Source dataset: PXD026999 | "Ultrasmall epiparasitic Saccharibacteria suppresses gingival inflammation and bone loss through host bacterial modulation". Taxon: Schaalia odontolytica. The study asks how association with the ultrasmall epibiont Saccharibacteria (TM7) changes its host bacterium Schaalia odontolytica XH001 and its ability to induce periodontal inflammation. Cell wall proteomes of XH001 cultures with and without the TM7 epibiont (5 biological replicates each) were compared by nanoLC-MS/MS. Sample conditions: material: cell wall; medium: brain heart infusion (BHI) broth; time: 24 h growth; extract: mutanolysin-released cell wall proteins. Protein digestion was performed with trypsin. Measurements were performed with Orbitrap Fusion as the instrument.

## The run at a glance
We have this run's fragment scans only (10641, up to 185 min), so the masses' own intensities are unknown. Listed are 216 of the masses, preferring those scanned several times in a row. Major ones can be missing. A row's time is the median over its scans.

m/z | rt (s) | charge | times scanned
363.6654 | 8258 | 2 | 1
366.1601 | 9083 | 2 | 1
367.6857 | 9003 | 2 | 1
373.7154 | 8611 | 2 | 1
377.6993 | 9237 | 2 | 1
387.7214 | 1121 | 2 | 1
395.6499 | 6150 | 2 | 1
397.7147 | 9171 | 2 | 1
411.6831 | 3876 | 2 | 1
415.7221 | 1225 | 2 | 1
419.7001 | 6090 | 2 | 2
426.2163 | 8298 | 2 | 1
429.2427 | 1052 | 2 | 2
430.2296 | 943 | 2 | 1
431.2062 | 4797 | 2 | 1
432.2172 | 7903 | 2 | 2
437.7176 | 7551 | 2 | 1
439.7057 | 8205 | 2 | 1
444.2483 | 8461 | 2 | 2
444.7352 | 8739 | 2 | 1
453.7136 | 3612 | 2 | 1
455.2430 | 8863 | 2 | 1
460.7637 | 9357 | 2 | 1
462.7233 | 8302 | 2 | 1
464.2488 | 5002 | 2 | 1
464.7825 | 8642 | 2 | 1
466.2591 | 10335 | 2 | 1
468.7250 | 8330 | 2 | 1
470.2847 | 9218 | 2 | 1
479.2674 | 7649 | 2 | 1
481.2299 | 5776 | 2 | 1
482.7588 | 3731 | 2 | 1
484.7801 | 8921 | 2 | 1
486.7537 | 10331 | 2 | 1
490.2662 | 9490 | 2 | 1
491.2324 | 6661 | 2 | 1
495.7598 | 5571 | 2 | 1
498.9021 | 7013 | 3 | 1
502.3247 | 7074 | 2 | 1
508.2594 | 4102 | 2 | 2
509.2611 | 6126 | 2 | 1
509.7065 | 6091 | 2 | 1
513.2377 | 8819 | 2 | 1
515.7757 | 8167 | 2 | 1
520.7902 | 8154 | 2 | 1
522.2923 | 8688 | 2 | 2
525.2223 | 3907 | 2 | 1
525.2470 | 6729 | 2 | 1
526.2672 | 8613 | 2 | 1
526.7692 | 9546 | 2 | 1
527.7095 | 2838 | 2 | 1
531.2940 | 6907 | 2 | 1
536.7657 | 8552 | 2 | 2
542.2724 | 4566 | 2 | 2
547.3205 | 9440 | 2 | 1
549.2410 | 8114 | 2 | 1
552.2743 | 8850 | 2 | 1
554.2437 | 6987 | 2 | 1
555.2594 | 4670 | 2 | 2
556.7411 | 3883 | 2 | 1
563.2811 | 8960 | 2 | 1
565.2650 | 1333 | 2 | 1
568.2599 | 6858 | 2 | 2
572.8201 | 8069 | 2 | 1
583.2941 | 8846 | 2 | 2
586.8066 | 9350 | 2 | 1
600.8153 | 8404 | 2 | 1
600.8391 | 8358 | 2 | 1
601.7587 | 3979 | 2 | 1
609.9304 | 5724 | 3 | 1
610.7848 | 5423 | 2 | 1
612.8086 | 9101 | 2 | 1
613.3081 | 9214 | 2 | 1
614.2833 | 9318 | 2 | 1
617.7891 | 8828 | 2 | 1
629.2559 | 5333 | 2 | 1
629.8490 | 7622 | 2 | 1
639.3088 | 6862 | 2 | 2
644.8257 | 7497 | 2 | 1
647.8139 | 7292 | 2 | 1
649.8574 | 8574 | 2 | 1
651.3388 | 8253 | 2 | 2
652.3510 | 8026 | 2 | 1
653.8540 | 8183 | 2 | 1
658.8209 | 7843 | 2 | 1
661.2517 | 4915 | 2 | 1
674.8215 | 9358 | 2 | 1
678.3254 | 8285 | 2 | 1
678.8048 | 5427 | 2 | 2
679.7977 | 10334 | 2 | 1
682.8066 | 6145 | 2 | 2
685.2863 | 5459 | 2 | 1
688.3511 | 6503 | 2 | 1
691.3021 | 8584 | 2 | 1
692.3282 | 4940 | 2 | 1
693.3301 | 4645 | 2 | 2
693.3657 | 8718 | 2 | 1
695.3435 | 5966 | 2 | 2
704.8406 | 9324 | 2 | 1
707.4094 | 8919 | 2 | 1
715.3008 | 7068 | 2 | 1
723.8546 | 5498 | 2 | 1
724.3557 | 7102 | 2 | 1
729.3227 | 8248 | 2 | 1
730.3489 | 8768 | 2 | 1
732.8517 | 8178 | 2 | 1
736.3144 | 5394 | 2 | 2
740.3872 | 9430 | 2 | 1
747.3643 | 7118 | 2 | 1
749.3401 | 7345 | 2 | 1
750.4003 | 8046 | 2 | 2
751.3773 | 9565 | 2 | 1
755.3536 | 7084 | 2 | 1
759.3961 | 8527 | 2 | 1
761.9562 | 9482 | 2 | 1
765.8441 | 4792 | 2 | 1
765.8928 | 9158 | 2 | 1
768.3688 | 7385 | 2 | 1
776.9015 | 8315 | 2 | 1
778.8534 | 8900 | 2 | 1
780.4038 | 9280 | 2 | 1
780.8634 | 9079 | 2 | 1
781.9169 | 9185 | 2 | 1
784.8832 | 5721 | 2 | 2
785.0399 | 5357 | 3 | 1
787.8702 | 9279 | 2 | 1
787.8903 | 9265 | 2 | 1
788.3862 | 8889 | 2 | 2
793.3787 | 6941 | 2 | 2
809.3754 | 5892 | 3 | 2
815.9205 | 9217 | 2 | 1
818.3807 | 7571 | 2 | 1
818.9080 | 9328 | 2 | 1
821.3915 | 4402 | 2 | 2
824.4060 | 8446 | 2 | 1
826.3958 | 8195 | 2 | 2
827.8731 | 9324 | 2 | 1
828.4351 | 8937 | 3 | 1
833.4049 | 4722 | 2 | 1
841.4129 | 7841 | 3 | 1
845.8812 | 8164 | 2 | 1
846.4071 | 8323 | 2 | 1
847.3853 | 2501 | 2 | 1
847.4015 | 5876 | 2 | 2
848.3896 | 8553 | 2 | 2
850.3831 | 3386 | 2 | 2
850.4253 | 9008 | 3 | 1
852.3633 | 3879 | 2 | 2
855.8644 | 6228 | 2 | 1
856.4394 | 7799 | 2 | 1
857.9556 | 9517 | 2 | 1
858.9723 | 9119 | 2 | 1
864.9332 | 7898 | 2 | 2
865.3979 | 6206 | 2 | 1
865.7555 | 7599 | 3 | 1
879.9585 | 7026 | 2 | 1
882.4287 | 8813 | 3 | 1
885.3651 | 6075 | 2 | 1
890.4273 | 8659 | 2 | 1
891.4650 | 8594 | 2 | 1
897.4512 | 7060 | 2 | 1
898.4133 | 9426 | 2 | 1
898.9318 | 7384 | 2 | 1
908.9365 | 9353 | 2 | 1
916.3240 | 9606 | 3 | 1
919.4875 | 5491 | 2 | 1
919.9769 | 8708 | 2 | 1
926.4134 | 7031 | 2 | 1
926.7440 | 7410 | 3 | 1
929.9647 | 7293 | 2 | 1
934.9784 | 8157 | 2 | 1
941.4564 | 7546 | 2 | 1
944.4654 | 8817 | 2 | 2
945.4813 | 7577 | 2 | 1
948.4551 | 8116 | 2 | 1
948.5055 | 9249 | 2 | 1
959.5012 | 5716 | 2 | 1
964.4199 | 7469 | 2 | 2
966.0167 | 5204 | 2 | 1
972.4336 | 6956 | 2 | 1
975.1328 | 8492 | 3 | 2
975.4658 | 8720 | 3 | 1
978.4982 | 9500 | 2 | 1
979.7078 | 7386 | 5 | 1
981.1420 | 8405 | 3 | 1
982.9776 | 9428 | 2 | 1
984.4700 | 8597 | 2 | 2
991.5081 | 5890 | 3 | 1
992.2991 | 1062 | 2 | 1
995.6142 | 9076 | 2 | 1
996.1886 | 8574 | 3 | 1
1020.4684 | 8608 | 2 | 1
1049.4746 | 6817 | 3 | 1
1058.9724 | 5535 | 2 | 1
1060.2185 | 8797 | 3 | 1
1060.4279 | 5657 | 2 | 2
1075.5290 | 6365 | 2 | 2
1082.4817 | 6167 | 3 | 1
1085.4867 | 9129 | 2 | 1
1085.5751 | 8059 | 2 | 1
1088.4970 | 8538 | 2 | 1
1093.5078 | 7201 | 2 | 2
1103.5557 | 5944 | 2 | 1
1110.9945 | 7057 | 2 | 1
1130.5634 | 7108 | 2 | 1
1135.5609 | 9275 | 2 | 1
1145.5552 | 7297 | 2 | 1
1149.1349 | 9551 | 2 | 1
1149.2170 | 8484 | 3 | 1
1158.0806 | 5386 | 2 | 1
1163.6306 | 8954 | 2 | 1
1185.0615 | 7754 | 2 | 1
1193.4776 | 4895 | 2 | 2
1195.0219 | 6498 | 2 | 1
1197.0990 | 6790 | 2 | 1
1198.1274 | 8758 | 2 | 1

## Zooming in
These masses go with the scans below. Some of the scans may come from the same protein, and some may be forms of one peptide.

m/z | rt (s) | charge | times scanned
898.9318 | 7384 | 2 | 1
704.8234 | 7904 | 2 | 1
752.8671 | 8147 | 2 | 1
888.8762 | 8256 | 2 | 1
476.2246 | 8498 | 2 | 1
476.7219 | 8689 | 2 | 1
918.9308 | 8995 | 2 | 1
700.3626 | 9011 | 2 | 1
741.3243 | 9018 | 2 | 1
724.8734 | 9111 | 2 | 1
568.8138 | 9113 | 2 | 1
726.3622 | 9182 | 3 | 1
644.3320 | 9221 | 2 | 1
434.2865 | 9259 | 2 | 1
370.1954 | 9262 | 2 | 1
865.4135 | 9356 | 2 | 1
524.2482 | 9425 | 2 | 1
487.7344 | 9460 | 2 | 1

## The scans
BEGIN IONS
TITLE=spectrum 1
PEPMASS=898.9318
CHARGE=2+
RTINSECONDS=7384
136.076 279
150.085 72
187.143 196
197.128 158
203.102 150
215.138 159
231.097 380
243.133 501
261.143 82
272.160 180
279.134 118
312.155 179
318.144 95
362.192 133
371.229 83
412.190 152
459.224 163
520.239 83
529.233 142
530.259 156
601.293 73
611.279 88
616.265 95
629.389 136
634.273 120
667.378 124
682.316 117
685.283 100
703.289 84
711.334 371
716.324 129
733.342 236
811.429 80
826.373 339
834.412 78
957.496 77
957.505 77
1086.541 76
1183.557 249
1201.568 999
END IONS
Explained peaks: 136.076: immonium Y; 187.143: a2; 197.128: b2-18; 203.102: TE-28 internal; 215.138: b2; 231.097: TE internal; 243.133: y2-18; 261.143: y2; 272.160: b3; 362.192: y3; 371.229: b4; 811.429: b9-18; 957.496: b10; 1086.541: b11; 1183.557: b12-18; 1201.568: b12
Hits:
#1 TIGVQTGTAQEDYATEL (99%)
From: ABC transporter substrate-binding protein (CYJ22_01045, A0A2I1I305)

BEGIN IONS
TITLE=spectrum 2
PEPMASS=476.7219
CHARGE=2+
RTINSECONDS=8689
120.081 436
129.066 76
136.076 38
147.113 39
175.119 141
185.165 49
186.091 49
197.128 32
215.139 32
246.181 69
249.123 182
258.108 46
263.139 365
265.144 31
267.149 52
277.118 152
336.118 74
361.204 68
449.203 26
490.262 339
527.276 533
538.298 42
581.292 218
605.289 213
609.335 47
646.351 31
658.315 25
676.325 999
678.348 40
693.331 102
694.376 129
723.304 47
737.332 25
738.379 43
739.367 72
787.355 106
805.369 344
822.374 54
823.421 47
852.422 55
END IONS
Explained peaks: 120.081: immonium F; 175.119: y1; 249.123: a2; 277.118: b2; 490.262: y4; 605.289: y5; 658.315: y6-18; 676.325: y6; 787.355: y7-18; 805.369: y7
Hits:
#1 FEADSLDR (99%)
From: Multifunctional fusion protein (cpfC, A0A857AAK7)

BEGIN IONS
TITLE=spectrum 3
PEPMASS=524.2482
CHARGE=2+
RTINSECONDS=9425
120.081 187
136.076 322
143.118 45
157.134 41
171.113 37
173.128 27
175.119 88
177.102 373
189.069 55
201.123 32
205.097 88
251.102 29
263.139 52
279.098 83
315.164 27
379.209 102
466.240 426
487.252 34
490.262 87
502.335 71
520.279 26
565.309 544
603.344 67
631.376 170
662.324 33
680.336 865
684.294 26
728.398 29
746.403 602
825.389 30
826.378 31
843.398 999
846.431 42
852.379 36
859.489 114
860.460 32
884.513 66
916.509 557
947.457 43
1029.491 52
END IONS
Explained peaks: 120.081: immonium F; 136.076: immonium Y; 175.119: y1; 177.102: a2; 205.097: b2; 251.102: YD-28 internal; 279.098: YD internal; 379.209: y3; 466.240: y4; 565.309: y5; 662.324: y6-18; 680.336: y6; 825.389: y7-18; 826.378: y7-17; 843.398: y7
Hits:
#1 GFYDVSGFR (99%)
From: Multifunctional fusion protein (cpfC, A0A857AAK7)

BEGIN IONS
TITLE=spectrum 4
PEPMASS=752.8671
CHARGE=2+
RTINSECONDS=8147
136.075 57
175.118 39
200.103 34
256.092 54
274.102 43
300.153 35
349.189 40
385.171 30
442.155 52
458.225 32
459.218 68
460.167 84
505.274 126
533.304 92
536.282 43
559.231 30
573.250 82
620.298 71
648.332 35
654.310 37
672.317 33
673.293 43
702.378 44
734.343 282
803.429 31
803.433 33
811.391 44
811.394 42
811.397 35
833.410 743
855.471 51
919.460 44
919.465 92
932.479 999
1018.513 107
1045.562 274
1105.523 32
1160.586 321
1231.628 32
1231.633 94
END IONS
Explained peaks: 175.118: y1; 256.092: b3-18; 274.102: b3; 300.153: ADI internal; 442.155: b5-18; 458.225: y9-17(2+); 460.167: b5; 505.274: y5; 573.250: b6; 620.298: y6; 654.310: b7-18; 672.317: b7; 734.343: y7; 833.410: y8; 932.479: y9; 1045.562: y10; 1160.586: y11; 1231.628: y12
Hits:
#1 GSEADIVVNDSGVSR (99%)
From: FHA domain-containing protein (APY09_03170, A0A0V8RZ81)

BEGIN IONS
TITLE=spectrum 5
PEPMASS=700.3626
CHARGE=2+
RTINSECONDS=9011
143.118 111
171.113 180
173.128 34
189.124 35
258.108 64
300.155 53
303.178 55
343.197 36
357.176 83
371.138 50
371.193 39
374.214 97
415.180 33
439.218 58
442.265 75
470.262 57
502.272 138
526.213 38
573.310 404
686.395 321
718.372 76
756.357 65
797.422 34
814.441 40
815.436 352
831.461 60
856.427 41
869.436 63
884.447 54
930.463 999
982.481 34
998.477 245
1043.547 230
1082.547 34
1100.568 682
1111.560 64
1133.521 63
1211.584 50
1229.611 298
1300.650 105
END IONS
Explained peaks: 143.118: a2; 171.113: b2; 258.108: AEG internal; 300.155: b3; 303.178: y3; 357.176: b4; 371.193: AEGL internal; 374.214: y4; 415.180: EGLD internal; 442.265: a5; 470.262: b5; 502.272: y5; 573.310: y6; 686.395: y7; 797.422: y8-18; 815.436: y8; 930.463: y9; 1043.547: y10; 1100.568: y11; 1229.611: y12; 1300.650: y13
Hits:
#1 VAEGLDELAQAGAR (99%)
From: Multifunctional fusion protein (cpfC, A0A857AAK7)

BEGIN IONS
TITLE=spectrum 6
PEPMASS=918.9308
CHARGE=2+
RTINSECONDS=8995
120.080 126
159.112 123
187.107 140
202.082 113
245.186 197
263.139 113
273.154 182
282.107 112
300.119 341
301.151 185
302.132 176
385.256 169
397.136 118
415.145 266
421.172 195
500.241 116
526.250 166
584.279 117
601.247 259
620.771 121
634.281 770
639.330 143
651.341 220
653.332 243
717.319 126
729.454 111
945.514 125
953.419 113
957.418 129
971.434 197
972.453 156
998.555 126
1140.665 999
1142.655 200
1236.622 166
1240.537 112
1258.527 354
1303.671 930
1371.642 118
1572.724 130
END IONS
Explained peaks: 120.080: immonium F; 159.112: a2; 187.107: b2; 202.082: SGG internal; 282.107: DPS-18 internal; 300.119: DPS internal; 301.151: SGGV internal; 302.132: b3; 415.145: DPSD internal; 601.247: b6; 953.419: b10-18; 971.434: b10; 1236.622: y13; 1240.537: b13-18; 1258.527: b13; 1371.642: b14; 1572.724: b17
Hits:
#1 SVDPSDPSSVESALSGGVF (90%)
From: Hydrolase (APY09_09835, A0A0V8RQQ0)

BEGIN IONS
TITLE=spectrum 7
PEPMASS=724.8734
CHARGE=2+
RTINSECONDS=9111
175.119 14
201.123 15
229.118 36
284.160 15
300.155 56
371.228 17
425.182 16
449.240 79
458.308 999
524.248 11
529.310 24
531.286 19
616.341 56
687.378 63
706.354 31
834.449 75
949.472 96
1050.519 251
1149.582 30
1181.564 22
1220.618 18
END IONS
Explained peaks: 175.119: y1; 201.123: a2; 229.118: b2; 300.155: b3; 529.310: y5; 616.341: y6; 687.378: y7; 834.449: y8; 949.472: y9; 1050.519: y10; 1149.582: y11; 1220.618: y12
Hits:
#1 LDAVTDFASGPVTR (99%)
From: Hydrolase (APY09_09835, A0A0V8RQQ0)

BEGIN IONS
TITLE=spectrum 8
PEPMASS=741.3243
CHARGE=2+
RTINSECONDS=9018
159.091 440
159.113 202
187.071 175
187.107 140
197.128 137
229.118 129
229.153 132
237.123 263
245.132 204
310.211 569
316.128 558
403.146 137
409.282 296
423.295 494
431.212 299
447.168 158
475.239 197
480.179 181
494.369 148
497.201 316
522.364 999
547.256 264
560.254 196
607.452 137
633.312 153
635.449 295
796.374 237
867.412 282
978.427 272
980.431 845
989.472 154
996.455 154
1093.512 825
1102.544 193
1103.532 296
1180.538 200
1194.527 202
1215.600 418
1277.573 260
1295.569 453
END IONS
Explained peaks: 187.071: b2; 403.146: b4; 980.431: y8; 1194.527: y10; 1277.573: y11-18; 1295.569: y11
Hits:
#1 DATDVDFDEVNNK (70%)
From: Multifunctional fusion protein (cpfC, A0A857AAK7), if the peptide is right

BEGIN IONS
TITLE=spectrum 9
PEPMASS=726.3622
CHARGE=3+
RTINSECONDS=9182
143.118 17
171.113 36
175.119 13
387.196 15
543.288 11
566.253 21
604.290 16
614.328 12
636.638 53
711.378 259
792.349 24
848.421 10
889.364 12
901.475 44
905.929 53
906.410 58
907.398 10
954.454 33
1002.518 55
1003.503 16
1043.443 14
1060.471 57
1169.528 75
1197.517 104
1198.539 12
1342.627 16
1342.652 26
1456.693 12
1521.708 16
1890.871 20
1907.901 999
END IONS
Explained peaks: 143.118: a2; 171.113: b2; 175.119: y1; 387.196: y3; 543.288: y5; 614.328: y6; 636.638: y18(3+); 711.378: y7; 905.929: y17(2+); 954.454: y18(2+); 1002.518: y10; 1342.652: y13; 1456.693: y14; 1890.871: y18-17; 1907.901: y18
Hits:
#1 AVVPPEQNPENPGHPAGVPDR (99%)
From: Multifunctional fusion protein (cpfC, A0A857AAK7)

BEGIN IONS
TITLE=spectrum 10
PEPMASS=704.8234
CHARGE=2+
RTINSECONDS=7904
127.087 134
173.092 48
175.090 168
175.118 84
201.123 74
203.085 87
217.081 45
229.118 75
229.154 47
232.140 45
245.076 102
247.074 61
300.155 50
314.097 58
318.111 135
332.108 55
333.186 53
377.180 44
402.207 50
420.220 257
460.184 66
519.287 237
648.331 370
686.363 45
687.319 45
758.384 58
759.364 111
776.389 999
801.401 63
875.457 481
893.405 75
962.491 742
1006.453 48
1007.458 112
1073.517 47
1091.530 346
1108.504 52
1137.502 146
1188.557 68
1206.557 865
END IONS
Explained peaks: 175.090: a2; 175.118: y1; 201.123: EV-28 internal; 203.085: b2; 217.081: ES internal; 229.118: EV internal; 245.076: DE internal; 247.074: MD internal; 314.097: DES-18 internal; 318.111: b3; 332.108: DES internal; 333.186: y3; 402.207: y4-18; 420.220: y4; 519.287: y5; 648.331: y6; 758.384: y7-18; 759.364: y7-17; 776.389: y7; 875.457: y8; 962.491: y9; 1073.517: y10-18; 1091.530: y10; 1188.557: y11-18; 1206.557: y11
Hits:
#1 AMDESVQEVSASR (99%)
From: FHA domain-containing protein (APY09_03170, A0A0V8RZ81)

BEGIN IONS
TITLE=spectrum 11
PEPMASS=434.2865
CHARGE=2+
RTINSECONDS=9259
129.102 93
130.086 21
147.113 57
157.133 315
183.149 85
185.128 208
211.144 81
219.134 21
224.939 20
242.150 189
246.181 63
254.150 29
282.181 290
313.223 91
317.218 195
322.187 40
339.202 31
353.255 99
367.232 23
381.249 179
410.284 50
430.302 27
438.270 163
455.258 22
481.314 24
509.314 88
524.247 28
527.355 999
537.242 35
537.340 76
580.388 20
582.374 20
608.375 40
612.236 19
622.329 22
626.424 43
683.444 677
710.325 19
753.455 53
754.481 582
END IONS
Explained peaks: 129.102: y1-18; 130.086: y1-17; 147.113: y1; 157.133: a2; 183.149: PI-28 internal; 185.128: b2; 211.144: PI internal; 242.150: b3; 246.181: y2; 254.150: GVP internal; 282.181: PIA internal; 317.218: y3; 367.232: GVPI internal; 381.249: VPIA internal; 430.302: y4; 438.270: b5; 527.355: y5; 626.424: y6; 683.444: y7; 754.481: y8
Hits:
#1 LAGVPIAVK (99%)
From: Glutamyl-tRNA(Gln) amidotransferase subunit A (gatA, A0A2X0VE19)

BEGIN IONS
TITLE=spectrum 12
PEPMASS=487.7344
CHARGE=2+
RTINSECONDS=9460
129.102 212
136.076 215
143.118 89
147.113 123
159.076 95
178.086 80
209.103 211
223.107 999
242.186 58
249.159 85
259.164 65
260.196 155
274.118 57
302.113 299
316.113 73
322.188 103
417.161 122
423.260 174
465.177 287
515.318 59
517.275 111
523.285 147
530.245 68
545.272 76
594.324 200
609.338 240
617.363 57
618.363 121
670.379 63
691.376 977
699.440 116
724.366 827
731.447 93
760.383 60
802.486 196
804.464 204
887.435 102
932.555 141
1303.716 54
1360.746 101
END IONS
Explained peaks: 129.102: y1-18; 136.076: immonium Y; 147.113: y1; 223.107: a2; 242.186: y2-18; 260.196: y2; 423.260: y3; 465.177: YDW internal; 609.338: y4; 724.366: y5; 887.435: y6
Hits:
#1 SYDWYLK (99%)
From: Multifunctional fusion protein (cpfC, A0A857AAK7)

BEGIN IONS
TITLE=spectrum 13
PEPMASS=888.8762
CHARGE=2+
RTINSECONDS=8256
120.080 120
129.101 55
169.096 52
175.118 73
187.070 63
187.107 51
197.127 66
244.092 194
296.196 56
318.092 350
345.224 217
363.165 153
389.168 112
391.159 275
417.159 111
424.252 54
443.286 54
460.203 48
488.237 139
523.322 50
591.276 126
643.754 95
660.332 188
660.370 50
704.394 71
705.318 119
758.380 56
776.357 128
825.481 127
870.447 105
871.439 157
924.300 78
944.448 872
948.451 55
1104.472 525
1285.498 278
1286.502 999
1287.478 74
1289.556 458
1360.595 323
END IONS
Explained peaks: 129.101: y1-18; 169.096: PA internal; 318.092: b3; 389.168: a4; 417.159: b4; 591.276: y4; 705.318: y5; 776.357: y6; 944.448: y8; 1104.472: y9; 1289.556: y11; 1360.595: y12
Hits:
#1 SDDVAGQC[Carbamidomethyl]PAANWEEK (99%)
From: Glutamyl-tRNA(Gln) amidotransferase subunit A (gatA, A0A2X0VE19)

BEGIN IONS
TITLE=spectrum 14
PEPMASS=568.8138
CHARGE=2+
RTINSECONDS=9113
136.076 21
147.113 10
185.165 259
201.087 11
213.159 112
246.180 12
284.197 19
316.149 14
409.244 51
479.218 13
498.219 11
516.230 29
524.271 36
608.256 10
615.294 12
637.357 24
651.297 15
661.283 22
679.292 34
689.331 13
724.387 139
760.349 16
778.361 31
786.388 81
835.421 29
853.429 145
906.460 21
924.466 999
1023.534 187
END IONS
Explained peaks: 136.076: immonium Y; 147.113: y1; 185.165: a2; 201.087: AE internal; 213.159: b2; 246.180: y2; 284.197: b3; 316.149: SLD internal; 409.244: y3; 524.271: y4; 637.357: y5; 724.387: y6; 835.421: y7-18; 853.429: y7; 906.460: y8-18; 924.466: y8; 1023.534: y9
Hits:
#1 IVAESLDYVK (99%)
From: Multifunctional fusion protein (cpfC, A0A857AAK7)

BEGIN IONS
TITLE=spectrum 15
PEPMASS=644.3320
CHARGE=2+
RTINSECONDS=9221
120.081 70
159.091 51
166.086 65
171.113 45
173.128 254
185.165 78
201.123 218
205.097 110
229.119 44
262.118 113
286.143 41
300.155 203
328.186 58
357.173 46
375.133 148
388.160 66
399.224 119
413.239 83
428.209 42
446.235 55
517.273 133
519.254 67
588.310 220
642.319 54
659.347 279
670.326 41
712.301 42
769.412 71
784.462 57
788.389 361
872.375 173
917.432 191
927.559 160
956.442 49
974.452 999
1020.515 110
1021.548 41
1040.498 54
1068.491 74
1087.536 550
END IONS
Explained peaks: 171.113: LG internal; 173.128: a2; 201.123: b2; 286.143: y6-17(2+); 300.155: LGE internal; 413.239: ILGE internal; 446.235: y4; 517.273: y5; 588.310: y6; 642.319: y7-17; 659.347: y7; 788.389: y8; 917.432: y9; 956.442: y10-18; 974.452: y10; 1087.536: y11
Hits:
#1 SILGEEAAAEAAR (99%)
From: Hydrolase (APY09_09835, A0A0V8RQQ0)

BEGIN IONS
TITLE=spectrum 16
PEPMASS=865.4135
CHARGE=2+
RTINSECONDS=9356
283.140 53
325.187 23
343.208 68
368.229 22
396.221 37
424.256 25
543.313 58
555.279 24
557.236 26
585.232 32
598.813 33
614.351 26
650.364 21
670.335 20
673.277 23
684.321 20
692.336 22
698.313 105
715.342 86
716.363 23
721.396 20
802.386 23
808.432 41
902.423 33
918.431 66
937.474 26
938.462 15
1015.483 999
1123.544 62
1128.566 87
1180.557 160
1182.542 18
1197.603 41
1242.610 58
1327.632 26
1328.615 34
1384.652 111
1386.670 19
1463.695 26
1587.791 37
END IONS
Explained peaks: 283.140: PAN internal; 325.187: NLP internal; 343.208: y3; 396.221: PANL internal; 585.232: b6-17; 673.277: PPEFSD internal; 692.336: y6; 698.313: b7-17; 715.342: b7; 918.431: y8; 1015.483: y9; 1128.566: y10; 1242.610: y11
Hits:
#1 GFDPANLPPEFSDPAR (90%)
From: Hydrolase (APY09_09835, A0A0V8RQQ0)

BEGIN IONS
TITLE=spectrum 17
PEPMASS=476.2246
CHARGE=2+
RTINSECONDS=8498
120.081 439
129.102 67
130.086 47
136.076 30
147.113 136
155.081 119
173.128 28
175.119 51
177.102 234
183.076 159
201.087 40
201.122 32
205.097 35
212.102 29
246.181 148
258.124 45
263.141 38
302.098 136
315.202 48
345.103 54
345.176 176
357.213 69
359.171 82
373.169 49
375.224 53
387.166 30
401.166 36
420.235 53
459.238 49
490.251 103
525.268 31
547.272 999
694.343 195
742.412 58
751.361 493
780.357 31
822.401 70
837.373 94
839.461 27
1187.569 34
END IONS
Explained peaks: 120.081: immonium F; 129.102: y1-18; 130.086: y1-17; 147.113: y1; 177.102: GF-28 internal; 183.076: b2-18; 201.087: b2; 205.097: GF internal; 246.181: y2; 302.098: GDE internal; 357.213: y3-18; 375.224: y3; 387.166: b4-18; 401.166: GDEV internal; 490.251: y4; 547.272: y5; 694.343: y6; 751.361: y7; 822.401: y8
Hits:
#1 EAGFGDEVK (99%)
From: Glutamyl-tRNA(Gln) amidotransferase subunit A (gatA, A0A2X0VE19)

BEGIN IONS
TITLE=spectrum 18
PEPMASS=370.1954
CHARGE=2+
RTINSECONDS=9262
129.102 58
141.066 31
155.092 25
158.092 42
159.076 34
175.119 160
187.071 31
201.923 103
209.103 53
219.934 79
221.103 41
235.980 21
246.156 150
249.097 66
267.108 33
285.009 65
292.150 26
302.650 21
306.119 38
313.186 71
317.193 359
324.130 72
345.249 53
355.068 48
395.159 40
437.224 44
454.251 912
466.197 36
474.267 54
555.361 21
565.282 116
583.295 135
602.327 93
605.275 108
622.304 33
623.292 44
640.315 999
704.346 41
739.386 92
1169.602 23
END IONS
Explained peaks: 129.102: a2; 158.092: y1-17; 159.076: GE-28 internal; 175.119: y1; 187.071: GE internal; 209.103: HA internal; 246.156: y2; 249.097: EH-18 internal; 267.108: EH internal; 292.150: y5(2+); 306.119: GEH-18 internal; 317.193: y3; 324.130: GEH internal; 437.224: y4-17; 454.251: y4; 583.295: y5; 622.304: y6-18; 623.292: y6-17; 640.315: y6; 739.386: prec
Hits:
#1 VGEHAAR (99%)
From: Multifunctional fusion protein (cpfC, A0A857AAK7)

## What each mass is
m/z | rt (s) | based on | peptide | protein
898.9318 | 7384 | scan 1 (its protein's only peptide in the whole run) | TIGVQTGTAQEDYATEL | ABC transporter substrate-binding protein (A0A2I1I305) (rests on one peptide)
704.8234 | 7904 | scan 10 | AMDESVQEVSASR | FHA domain-containing protein (A0A0V8RZ81)
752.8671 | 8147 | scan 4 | GSEADIVVNDSGVSR | FHA domain-containing protein (A0A0V8RZ81)
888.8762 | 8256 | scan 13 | SDDVAGQC[Carbamidomethyl]PAANWEEK | gatA
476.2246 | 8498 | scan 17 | EAGFGDEVK | gatA
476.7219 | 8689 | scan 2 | FEADSLDR | cpfC
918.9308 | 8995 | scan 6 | SVDPSDPSSVESALSGGVF | Hydrolase (A0A0V8RQQ0)
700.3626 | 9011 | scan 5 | VAEGLDELAQAGAR | cpfC
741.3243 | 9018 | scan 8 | DATDVDFDEVNNK (uncertain) | cpfC, if the peptide is right
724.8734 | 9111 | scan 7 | LDAVTDFASGPVTR | Hydrolase (A0A0V8RQQ0)
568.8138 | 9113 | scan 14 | IVAESLDYVK | cpfC
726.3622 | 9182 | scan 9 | AVVPPEQNPENPGHPAGVPDR | cpfC
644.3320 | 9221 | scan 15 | SILGEEAAAEAAR | Hydrolase (A0A0V8RQQ0)
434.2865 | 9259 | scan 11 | LAGVPIAVK | gatA
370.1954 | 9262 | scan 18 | VGEHAAR | cpfC
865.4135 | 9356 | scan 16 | GFDPANLPPEFSDPAR | Hydrolase (A0A0V8RQQ0)
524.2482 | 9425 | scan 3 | GFYDVSGFR | cpfC
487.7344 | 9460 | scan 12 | SYDWYLK | cpfC

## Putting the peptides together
- Scans 2, 3, 5, 9, 12, 14 and 18: 7 peptides of Multifunctional fusion protein (cpfC, A0A857AAK7). These scans cover residues 90-103, 449-476, 539-548, 556-564, 638-644 and 686-693 of its 734 residues. Scan 8 may belong here too.
- Scans 4 and 10: 2 peptides of FHA domain-containing protein (APY09_03170, A0A0V8RZ81). These scans cover residues 39-51 and 160-174 of its 233 residues.
- Scans 6, 7, 15 and 16: 4 peptides of Hydrolase (APY09_09835, A0A0V8RQQ0). These scans cover residues 16-28, 34-49, 108-121 and 295-313 of its 488 residues.
- Scans 11, 13 and 17: 3 peptides of Glutamyl-tRNA(Gln) amidotransferase subunit A (gatA, A0A2X0VE19). These scans cover residues 72-80, 357-365 and 486-501 of its 501 residues.